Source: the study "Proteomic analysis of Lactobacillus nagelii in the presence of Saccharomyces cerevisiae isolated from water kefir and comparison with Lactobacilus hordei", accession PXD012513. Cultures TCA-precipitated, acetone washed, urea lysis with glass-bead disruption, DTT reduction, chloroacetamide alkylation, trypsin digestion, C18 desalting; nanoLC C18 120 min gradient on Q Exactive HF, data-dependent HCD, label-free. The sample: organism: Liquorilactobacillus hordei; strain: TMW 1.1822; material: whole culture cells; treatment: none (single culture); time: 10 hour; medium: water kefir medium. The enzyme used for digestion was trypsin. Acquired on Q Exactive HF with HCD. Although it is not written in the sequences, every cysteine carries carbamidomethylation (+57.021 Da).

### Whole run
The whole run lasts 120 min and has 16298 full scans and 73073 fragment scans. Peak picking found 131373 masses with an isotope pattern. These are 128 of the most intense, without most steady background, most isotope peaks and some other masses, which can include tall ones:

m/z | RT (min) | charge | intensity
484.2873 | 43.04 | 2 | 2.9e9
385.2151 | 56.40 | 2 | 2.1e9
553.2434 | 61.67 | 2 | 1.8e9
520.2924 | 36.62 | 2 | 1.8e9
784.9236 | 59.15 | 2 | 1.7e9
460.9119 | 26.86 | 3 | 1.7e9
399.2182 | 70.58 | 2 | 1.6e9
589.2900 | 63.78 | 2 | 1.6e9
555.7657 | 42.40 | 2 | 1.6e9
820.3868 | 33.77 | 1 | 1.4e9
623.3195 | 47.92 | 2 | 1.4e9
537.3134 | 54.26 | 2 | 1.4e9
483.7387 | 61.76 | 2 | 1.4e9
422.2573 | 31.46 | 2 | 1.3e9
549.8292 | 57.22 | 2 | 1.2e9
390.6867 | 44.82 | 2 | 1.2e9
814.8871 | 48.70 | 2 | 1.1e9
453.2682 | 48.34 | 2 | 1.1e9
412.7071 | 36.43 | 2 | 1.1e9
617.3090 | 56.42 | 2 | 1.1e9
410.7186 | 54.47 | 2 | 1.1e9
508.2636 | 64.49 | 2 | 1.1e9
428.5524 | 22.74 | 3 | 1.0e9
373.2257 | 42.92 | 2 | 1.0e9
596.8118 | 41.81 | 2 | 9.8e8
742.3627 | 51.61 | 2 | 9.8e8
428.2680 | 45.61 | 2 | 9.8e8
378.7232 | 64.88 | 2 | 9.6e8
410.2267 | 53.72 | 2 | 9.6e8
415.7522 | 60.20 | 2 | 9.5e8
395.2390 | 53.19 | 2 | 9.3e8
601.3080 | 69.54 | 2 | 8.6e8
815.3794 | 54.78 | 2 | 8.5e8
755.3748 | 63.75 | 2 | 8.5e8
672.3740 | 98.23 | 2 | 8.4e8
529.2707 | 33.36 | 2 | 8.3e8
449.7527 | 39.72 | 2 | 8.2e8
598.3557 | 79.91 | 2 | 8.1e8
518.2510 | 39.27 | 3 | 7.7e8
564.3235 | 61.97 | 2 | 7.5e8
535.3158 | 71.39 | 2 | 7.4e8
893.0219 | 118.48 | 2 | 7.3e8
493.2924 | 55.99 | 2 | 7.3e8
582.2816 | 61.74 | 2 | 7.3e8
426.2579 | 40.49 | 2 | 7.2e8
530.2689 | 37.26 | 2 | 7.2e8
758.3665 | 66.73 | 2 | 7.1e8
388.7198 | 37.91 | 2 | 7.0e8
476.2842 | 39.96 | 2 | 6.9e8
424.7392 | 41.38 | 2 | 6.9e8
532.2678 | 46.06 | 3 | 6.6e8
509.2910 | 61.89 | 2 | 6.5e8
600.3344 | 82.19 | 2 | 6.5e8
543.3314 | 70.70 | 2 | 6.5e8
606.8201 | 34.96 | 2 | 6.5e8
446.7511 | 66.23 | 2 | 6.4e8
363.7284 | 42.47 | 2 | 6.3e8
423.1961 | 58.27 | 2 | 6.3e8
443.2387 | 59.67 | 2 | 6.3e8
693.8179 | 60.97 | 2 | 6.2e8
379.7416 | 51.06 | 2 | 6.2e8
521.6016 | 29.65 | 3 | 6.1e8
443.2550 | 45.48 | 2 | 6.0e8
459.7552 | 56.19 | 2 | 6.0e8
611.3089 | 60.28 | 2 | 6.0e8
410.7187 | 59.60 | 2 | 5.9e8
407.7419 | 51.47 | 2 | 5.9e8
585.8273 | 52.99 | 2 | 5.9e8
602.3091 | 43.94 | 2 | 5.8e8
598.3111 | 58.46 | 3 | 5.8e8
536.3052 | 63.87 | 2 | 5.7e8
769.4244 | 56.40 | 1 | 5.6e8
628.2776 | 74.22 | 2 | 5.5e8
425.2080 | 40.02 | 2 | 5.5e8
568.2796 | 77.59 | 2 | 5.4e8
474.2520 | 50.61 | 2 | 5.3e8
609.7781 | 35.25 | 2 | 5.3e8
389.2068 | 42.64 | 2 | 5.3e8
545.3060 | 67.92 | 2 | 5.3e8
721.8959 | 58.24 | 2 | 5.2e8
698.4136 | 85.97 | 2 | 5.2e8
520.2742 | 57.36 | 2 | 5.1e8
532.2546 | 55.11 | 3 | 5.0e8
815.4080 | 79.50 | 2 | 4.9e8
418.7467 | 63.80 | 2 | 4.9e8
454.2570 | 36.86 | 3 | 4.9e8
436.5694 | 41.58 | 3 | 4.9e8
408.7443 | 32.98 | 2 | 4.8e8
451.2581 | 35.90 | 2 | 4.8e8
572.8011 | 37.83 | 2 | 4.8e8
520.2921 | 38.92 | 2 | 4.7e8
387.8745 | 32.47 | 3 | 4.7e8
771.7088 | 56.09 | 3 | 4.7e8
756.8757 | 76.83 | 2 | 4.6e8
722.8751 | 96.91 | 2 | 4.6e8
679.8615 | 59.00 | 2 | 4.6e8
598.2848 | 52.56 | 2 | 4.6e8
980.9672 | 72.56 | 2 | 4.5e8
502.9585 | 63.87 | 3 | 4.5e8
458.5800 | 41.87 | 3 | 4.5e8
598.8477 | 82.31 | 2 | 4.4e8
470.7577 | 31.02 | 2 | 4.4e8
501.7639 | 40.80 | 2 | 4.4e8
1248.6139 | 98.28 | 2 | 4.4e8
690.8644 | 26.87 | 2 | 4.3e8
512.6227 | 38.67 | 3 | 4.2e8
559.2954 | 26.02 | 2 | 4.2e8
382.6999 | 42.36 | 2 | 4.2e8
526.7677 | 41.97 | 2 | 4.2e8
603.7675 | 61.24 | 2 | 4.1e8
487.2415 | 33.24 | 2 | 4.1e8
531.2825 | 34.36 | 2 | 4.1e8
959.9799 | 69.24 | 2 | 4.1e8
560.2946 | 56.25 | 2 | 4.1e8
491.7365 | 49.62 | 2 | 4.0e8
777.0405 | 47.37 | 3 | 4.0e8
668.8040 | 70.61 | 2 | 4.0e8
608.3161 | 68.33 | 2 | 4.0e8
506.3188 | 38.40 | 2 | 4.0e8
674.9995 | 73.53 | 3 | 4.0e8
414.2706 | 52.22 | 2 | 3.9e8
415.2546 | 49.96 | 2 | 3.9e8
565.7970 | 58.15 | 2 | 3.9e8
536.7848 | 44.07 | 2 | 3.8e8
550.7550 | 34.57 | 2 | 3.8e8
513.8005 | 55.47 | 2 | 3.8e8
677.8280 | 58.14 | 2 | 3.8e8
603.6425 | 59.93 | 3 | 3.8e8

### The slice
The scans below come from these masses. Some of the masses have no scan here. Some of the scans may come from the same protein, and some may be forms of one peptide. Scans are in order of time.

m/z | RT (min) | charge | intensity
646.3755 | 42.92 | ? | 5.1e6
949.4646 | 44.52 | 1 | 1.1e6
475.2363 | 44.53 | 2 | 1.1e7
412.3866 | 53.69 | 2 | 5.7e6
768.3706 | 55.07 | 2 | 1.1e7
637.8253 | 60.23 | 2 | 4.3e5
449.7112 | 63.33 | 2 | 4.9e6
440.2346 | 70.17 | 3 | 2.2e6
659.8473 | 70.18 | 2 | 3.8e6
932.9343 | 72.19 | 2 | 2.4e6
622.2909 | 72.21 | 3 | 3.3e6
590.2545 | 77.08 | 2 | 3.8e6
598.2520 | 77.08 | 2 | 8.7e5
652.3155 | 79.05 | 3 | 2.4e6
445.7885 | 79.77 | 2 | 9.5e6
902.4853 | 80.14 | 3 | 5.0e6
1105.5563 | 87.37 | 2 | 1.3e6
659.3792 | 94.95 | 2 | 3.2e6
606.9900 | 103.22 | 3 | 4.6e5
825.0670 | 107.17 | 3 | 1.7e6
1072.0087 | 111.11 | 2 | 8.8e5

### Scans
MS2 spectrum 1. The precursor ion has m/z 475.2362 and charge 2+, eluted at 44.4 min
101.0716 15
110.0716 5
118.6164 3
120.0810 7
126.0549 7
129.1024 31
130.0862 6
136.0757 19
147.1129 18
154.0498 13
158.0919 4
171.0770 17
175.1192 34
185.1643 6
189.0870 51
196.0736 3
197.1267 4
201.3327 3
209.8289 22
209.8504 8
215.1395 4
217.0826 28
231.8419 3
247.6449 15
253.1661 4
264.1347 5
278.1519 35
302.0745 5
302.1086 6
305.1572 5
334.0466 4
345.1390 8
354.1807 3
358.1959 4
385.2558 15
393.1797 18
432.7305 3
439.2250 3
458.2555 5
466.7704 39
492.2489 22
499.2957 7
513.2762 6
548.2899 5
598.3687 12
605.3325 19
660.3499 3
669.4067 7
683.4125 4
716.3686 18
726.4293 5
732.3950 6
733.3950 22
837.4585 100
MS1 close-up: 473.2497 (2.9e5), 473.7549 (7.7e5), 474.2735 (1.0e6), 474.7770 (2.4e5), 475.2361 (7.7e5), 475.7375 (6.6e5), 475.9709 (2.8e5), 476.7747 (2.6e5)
Putative IDs: {"SEQIVDMK": 0.99}
Marked peaks:
mz,ion
147.1129,y1 +K
278.1519,y2 +M
393.1797,y3 +D
492.2489,y4 +V
605.3325,y5 +I
733.3950,y6 +Q
217.0826,b2 +SE
345.1390,b3 +Q
129.1024,y1-18
130.0862,y1-17
716.3686,y6-17
358.1959,y6-18^2+
189.0870,a2
101.0716,immonium Q

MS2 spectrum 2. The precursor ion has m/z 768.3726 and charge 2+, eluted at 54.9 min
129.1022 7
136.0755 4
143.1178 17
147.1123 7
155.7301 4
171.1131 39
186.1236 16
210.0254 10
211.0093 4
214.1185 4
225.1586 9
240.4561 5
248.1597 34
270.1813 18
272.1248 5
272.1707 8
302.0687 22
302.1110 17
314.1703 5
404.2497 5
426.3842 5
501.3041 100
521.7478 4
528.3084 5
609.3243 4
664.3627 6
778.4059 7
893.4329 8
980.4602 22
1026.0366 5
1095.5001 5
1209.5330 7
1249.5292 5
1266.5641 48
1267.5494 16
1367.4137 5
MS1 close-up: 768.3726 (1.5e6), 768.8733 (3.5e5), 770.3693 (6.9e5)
Putative IDs: {"GLVGDNSDNYPGVTK": 0.99}
Marked peaks:
mz,ion
147.1123,y1 +K
248.1597,y2 +T
404.2497,y4 +GV
501.3041,y5 +P
664.3627,y6 +Y
778.4059,y7 +N
893.4329,y8 +D
980.4602,y9 +S
1209.5330,y11 +DN
1266.5641,y12 +G
171.1131,b2 +GL
270.1813,b3 +V
129.1022,y1-18
1249.5292,y12-17
143.1178,a2
272.1248,int(VGD)
136.0755,immonium Y

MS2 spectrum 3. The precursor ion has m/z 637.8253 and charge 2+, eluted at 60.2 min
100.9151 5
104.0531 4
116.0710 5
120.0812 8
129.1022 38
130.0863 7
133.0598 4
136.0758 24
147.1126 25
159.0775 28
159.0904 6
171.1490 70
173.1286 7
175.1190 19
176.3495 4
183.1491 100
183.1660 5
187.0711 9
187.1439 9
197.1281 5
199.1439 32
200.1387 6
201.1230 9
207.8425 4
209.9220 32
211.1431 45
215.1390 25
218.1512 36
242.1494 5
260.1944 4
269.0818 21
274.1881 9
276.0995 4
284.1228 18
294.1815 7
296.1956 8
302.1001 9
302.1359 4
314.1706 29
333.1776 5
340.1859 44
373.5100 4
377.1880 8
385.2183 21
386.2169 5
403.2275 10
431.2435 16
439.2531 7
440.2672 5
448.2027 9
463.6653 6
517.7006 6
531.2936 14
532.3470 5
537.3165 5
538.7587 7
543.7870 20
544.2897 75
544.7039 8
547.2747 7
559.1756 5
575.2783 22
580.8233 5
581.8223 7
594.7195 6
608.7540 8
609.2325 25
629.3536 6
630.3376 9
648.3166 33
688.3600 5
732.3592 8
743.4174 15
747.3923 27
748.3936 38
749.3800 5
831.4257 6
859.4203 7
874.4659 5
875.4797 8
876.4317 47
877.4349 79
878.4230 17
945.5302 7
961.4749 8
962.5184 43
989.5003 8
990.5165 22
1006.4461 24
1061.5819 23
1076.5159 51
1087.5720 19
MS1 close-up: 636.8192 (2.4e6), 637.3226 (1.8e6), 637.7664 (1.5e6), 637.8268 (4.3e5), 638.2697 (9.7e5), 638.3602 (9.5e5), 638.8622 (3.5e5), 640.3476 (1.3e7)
Putative IDs: {"DAPIEVTVDDAK with an M+2 precursor": 0.99}
Marked peaks:
mz,ion
147.1126,y1 +K
218.1512,y2 +A
333.1776,y3 +D
448.2027,y4 +D
547.2747,y5 +V
648.3166,y6 +T
747.3923,y7 +V
876.4317,y8 +E
989.5003,y9 +I
543.7870,y10^2+ +P
187.0711,b2 +DA
284.1228,b3 +P
129.1022,y1-18
130.0863,y1-17
200.1387,y2-18
201.1230,y2-17
859.4203,y8-17
159.0775,a2
544.2897,y10^2+ M+1
748.3936,y7 M+1
877.4349,y8 M+1

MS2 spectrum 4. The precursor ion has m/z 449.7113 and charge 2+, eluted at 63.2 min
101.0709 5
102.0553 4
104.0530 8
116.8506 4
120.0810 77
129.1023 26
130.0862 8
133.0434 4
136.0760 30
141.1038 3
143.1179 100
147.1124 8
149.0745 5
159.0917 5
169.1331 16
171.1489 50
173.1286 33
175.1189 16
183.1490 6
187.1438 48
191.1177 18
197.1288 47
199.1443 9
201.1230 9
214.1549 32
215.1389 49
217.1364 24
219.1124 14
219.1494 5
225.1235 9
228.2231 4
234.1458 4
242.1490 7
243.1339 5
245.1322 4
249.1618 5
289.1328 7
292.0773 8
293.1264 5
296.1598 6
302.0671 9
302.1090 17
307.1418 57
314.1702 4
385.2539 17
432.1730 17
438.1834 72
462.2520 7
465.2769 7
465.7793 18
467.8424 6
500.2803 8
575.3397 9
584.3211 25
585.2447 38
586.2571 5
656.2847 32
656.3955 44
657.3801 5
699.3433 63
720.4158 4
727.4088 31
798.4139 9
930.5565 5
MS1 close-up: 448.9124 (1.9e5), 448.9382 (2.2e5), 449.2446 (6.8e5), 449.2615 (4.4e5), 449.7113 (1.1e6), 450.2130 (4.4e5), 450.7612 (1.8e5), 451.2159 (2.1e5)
Putative IDs: {"ELAFMCK": 0.99}
Marked peaks:
mz,ion
147.1124,y1 +K
307.1418,y2 +C
438.1834,y3 +M
585.2447,y4 +F
293.1264,y4^2+
656.2847,y5 +A
243.1339,b2 +EL
314.1702,b3 +A
129.1023,y1-18
130.0862,y1-17
289.1328,y2-18
225.1235,b2-18
296.1598,b3-18
102.0553,a1
215.1389,a2
104.0530,immonium M
120.0810,immonium F
133.0434,immonium C(cam)

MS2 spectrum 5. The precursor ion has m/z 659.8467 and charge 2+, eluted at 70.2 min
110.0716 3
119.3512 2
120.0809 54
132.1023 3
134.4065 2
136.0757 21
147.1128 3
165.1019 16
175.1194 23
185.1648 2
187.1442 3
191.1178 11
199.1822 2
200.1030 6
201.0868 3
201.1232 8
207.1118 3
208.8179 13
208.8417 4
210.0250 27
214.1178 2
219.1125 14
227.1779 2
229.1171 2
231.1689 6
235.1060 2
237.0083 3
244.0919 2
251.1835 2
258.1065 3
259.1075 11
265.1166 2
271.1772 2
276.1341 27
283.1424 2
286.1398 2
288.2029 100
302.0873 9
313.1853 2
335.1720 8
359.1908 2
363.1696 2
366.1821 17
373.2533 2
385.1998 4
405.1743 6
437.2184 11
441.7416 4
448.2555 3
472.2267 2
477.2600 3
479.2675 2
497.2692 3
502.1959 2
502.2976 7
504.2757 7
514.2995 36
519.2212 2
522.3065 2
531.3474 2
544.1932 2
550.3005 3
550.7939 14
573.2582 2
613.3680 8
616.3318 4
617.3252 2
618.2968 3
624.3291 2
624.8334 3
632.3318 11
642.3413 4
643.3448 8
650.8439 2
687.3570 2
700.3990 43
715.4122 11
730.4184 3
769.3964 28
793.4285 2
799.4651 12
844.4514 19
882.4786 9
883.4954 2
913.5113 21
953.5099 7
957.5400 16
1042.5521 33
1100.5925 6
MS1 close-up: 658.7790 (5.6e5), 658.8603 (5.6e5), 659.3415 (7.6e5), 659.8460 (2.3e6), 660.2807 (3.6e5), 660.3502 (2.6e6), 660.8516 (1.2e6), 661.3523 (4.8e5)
Putative IDs: {"AFFALHQSLER": 0.98}
Marked peaks:
mz,ion
175.1194,y1 +R
504.2757,y4 +SLE
632.3318,y5 +Q
769.3964,y6 +H
385.1998,y6^2+
882.4786,y7 +L
441.7416,y7^2+
953.5099,y8 +A
477.2600,y8^2+
1100.5925,y9 +F
550.7939,y9^2+
624.3291,y10^2+ +F
219.1125,b2 +AF
366.1821,b3 +F
437.2184,b4 +A
550.3005,b5 +L
687.3570,b6 +H
191.1178,a2
522.3065,a5
650.8439,parent-18^2+
479.2675,int(FFAL)
110.0716,immonium H
120.0809,immonium F
624.8334,y10^2+ M+1

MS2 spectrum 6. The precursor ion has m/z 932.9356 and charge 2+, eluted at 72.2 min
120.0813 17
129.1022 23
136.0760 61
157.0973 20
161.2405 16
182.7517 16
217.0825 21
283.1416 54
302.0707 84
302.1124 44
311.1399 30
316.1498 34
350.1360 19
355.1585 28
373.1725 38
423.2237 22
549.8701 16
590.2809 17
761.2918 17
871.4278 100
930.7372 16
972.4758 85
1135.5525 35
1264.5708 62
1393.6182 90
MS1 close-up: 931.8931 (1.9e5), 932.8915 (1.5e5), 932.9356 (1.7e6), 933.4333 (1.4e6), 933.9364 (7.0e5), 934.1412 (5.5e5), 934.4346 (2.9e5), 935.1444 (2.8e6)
Putative IDs: {"GVSEVEEYTPDHVFEK": 0.99}
Marked peaks:
mz,ion
423.2237,y3 +FEK
871.4278,y7
972.4758,y8 +T
1135.5525,y9 +Y
1264.5708,y10 +E
1393.6182,y11 +E
157.0973,b2 +GV
373.1725,b4 +SE
355.1585,b4-18
129.1022,a2
217.0825,int(SE)
316.1498,int(VSE)
120.0813,immonium F
136.0760,immonium Y

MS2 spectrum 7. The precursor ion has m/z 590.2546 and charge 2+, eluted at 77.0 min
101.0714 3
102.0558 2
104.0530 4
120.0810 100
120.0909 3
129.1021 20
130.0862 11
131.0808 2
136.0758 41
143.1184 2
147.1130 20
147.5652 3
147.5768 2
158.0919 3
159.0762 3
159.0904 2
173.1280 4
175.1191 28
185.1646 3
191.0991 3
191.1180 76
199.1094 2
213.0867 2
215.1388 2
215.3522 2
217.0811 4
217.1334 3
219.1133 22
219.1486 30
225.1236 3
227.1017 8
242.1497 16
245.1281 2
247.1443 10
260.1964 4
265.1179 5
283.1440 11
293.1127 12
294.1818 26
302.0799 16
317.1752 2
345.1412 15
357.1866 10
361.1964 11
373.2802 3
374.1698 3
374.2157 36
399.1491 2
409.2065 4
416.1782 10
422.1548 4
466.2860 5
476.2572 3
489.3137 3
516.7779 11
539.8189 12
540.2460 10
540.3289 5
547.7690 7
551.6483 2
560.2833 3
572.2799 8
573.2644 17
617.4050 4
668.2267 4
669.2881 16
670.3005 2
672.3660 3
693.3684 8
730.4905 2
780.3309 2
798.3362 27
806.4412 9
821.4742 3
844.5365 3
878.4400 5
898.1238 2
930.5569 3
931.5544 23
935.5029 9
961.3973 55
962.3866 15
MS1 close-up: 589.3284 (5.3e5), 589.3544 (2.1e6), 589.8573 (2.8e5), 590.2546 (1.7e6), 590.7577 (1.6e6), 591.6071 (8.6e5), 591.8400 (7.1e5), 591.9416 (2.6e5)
Putative IDs: {"AFYEEMDFK": 0.99}
Marked peaks:
mz,ion
147.1130,y1 +K
294.1818,y2 +F
409.2065,y3 +D
540.2460,y4 +M
669.2881,y5 +E
798.3362,y6 +E
961.3973,y7 +Y
219.1133,b2 +AF
129.1021,y1-18
130.0862,y1-17
780.3309,y6-18
191.1180,a2
265.1179,int(YE-28)
293.1127,int(YE)
422.1548,int(YEE)
102.0558,immonium E
104.0530,immonium M
120.0810,immonium F
136.0758,immonium Y

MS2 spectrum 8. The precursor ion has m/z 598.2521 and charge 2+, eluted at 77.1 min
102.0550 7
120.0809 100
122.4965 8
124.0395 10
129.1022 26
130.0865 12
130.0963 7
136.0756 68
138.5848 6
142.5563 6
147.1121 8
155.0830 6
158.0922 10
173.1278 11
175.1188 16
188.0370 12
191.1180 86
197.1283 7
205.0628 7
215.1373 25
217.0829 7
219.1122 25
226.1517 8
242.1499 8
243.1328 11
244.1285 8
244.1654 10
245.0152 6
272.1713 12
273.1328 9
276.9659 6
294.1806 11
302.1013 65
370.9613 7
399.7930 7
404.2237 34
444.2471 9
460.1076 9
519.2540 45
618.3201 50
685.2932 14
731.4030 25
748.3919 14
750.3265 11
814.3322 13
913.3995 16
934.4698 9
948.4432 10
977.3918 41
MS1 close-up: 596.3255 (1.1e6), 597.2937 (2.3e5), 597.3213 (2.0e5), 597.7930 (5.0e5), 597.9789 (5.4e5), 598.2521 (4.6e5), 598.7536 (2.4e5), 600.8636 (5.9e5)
Compared with scan 7, this peptide measures about 16.00 Da heavier. Shared peaks include scan 7's b2, y1 and y2. Shifted by that mass: that scan's y5 to 685.2932, y6 to 814.3322, y7 to 977.3918.
Putative IDs: {"AFYEEM[Oxidation]DFK": 0.99}
Marked peaks:
mz,ion
147.1121,y1 +K
294.1806,y2 +F
685.2932,y5 +EM[Oxidation]D
814.3322,y6 +E
977.3918,y7 +Y
219.1122,b2 +AF
129.1022,y1-18
130.0865,y1-17
750.3265,y6-64
191.1180,a2
102.0550,immonium E
120.0809,immonium F
136.0756,immonium Y

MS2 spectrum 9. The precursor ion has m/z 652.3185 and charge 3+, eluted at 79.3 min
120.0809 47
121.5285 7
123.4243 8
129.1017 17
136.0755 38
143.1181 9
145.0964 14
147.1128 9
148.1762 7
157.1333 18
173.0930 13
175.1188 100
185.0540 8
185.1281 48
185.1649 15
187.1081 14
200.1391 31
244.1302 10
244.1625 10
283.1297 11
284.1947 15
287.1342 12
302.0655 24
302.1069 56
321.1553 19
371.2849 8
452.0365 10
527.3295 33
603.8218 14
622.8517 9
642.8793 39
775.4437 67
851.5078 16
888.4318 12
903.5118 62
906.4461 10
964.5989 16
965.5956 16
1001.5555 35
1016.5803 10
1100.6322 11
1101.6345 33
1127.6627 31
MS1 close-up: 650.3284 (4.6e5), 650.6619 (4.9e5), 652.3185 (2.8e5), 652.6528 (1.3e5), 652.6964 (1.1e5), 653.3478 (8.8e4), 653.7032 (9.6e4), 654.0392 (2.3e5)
Putative IDs: not identified

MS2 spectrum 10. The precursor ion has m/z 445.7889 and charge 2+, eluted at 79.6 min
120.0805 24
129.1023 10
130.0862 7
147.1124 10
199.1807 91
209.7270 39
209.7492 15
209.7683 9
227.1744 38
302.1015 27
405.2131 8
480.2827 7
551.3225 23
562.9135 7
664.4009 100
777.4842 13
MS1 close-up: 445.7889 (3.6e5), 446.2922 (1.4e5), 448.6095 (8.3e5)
Putative IDs: {"LLLAYGIK": 0.95}
Marked peaks:
mz,ion
147.1124,y1 +K
480.2827,y4 +YGI
551.3225,y5 +A
664.4009,y6 +L
777.4842,y7 +L
227.1744,b2 +LL
129.1023,y1-18
130.0862,y1-17
199.1807,a2
405.2131,int(LAYG)

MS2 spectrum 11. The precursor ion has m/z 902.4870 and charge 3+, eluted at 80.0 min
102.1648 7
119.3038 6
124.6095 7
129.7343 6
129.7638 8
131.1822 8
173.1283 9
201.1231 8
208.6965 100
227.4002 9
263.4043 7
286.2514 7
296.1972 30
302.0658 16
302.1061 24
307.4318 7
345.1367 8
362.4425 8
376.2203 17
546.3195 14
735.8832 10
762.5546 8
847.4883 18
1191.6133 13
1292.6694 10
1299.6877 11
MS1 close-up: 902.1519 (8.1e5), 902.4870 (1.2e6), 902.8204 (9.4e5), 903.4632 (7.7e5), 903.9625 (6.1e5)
Putative IDs: {"VTIVTGDRDLTQLTTNETTVAVTQK with an M+1 precursor": 0.90}
Marked peaks:
mz,ion
376.2203,y3 +TQK
546.3195,y5 +AV
847.4883,y8 +TTV
1191.6133,y11 +TNE
1292.6694,y12 +T
201.1231,b2 +VT
1299.6877,b12
296.1972,b3-18
173.1283,a2

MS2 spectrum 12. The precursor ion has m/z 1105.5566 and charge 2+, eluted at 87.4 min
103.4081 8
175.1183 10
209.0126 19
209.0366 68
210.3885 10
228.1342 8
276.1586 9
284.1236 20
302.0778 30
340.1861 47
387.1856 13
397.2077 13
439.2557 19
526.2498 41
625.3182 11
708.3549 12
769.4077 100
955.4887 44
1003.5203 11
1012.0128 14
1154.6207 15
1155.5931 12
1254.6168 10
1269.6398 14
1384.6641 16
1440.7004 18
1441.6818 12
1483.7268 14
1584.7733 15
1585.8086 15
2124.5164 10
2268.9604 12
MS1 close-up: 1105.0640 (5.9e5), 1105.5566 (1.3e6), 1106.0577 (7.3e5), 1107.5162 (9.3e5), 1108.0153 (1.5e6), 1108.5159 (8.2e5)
Putative IDs: {"DAPIEVTVDDAKWPGPIEEK with an M+1 precursor": 0.99}
Marked peaks:
mz,ion
276.1586,y2 +EK
769.4077,y7
955.4887,y8 +W
1154.6207,y10 +AK
1269.6398,y11 +D
1384.6641,y12 +D
1483.7268,y13 +V
1584.7733,y14 +T
1012.0128,y18^2+
284.1236,b3 +DAP
397.2077,b4 +I
526.2498,b5 +E
625.3182,b6 +V
1254.6168,b12
1440.7004,b13 +W
387.1856,y3-18
1003.5203,y18-17^2+
708.3549,b7-18
340.1861,int(PIE)
439.2557,int(PIEV)

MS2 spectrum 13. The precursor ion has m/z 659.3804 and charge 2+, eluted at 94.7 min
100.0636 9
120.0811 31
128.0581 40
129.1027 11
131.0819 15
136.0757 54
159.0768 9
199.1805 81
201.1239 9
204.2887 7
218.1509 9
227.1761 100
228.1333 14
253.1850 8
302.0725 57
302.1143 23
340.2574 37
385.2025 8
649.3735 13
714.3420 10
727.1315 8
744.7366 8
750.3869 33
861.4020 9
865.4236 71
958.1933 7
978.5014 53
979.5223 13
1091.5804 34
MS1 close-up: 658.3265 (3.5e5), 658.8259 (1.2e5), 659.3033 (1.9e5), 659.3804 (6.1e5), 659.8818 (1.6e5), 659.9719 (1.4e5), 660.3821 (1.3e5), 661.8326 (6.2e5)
Putative IDs: {"LLLIDGNSVAFR": 0.90}
Marked peaks:
mz,ion
750.3869,y7
865.4236,y8 +D
978.5014,y9 +I
1091.5804,y10 +L
227.1761,b2 +LL
340.2574,b3 +L
199.1805,a2
120.0811,immonium F

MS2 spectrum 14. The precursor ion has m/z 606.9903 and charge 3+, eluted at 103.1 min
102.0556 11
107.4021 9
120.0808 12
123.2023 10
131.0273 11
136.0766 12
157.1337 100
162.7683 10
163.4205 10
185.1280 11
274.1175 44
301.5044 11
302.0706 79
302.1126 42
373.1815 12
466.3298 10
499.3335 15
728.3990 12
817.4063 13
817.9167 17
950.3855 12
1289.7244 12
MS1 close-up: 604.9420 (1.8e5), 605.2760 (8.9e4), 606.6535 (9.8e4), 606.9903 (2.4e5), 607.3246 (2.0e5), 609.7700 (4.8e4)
Putative IDs: no peptide assigned

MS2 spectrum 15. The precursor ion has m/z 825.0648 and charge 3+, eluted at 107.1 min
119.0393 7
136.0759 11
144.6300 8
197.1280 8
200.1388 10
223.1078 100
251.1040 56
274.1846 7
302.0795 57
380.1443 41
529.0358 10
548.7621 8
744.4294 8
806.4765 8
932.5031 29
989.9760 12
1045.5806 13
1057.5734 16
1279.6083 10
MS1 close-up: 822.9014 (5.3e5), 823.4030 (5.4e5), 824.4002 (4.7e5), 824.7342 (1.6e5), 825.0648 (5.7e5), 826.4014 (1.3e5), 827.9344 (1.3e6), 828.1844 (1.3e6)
Putative IDs: {"SYELENFEADDIIGTLADKAEK with an M+2 precursor": 0.60}
Marked peaks:
mz,ion
932.5031,y9
1045.5806,y10 +I
989.9760,y18^2+
251.1040,b2 +SY
380.1443,b3 +E
223.1078,a2
200.1388,int(KA)
136.0759,immonium Y

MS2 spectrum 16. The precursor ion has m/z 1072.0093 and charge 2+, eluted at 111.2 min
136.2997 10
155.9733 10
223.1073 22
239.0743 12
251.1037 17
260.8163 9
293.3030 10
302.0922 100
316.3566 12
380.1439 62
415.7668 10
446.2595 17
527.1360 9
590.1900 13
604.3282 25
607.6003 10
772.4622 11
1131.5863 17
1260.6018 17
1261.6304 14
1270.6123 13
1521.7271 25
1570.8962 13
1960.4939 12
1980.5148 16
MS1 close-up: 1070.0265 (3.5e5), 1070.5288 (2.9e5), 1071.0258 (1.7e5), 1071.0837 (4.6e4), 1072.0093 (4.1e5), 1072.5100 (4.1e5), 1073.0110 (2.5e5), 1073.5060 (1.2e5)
Putative IDs: {"SYELENFEADDIIGTLADK": 0.90}
Marked peaks:
mz,ion
446.2595,y4
604.3282,y6 +GT
1131.5863,y11
1521.7271,y14 +NFE
251.1037,b2 +SY
380.1439,b3 +E
223.1073,a2

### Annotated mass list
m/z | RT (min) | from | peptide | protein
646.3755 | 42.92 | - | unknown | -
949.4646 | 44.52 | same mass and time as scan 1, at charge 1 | SEQIVDMK | polA
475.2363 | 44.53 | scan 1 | SEQIVDMK | polA
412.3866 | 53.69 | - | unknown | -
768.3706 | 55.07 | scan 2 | GLVGDNSDNYPGVTK | polA
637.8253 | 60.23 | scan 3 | DAPIEVTVDDAK with an M+2 precursor | polA
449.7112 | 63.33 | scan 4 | ELAFMCK | polA
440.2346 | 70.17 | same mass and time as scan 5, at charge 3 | AFFALHQSLER | polA
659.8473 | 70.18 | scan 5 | AFFALHQSLER | polA
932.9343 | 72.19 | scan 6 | GVSEVEEYTPDHVFEK | polA
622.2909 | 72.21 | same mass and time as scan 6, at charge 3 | GVSEVEEYTPDHVFEK | polA
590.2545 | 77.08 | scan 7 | AFYEEMDFK | polA
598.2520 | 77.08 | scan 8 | AFYEEM[Oxidation]DFK | polA
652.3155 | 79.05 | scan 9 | unknown | -
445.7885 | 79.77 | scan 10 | LLLAYGIK | polA
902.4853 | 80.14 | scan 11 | VTIVTGDRDLTQLTTNETTVAVTQK with an M+1 precursor | polA
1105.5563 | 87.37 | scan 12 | DAPIEVTVDDAKWPGPIEEK with an M+1 precursor | polA
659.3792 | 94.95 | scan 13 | LLLIDGNSVAFR | polA
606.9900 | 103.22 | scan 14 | unknown | -
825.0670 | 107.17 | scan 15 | SYELENFEADDIIGTLADKAEK with an M+2 precursor (uncertain) | polA, if the peptide is right
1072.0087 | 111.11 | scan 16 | SYELENFEADDIIGTLADK | polA

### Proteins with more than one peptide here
- Scans 1, 2, 3, 4, 5, 6, 7, 8, 10, 11, 12, 13 and 16: 12 peptides of DNA polymerase I (polA, A0A3Q8C9T4, Liquorilactobacillus hordei). These scans cover residues 7-29, 100-126, 134-174, 179-201, 241-247, 255-274 and 277-285 of its 892 residues. Scan 15 may belong here too.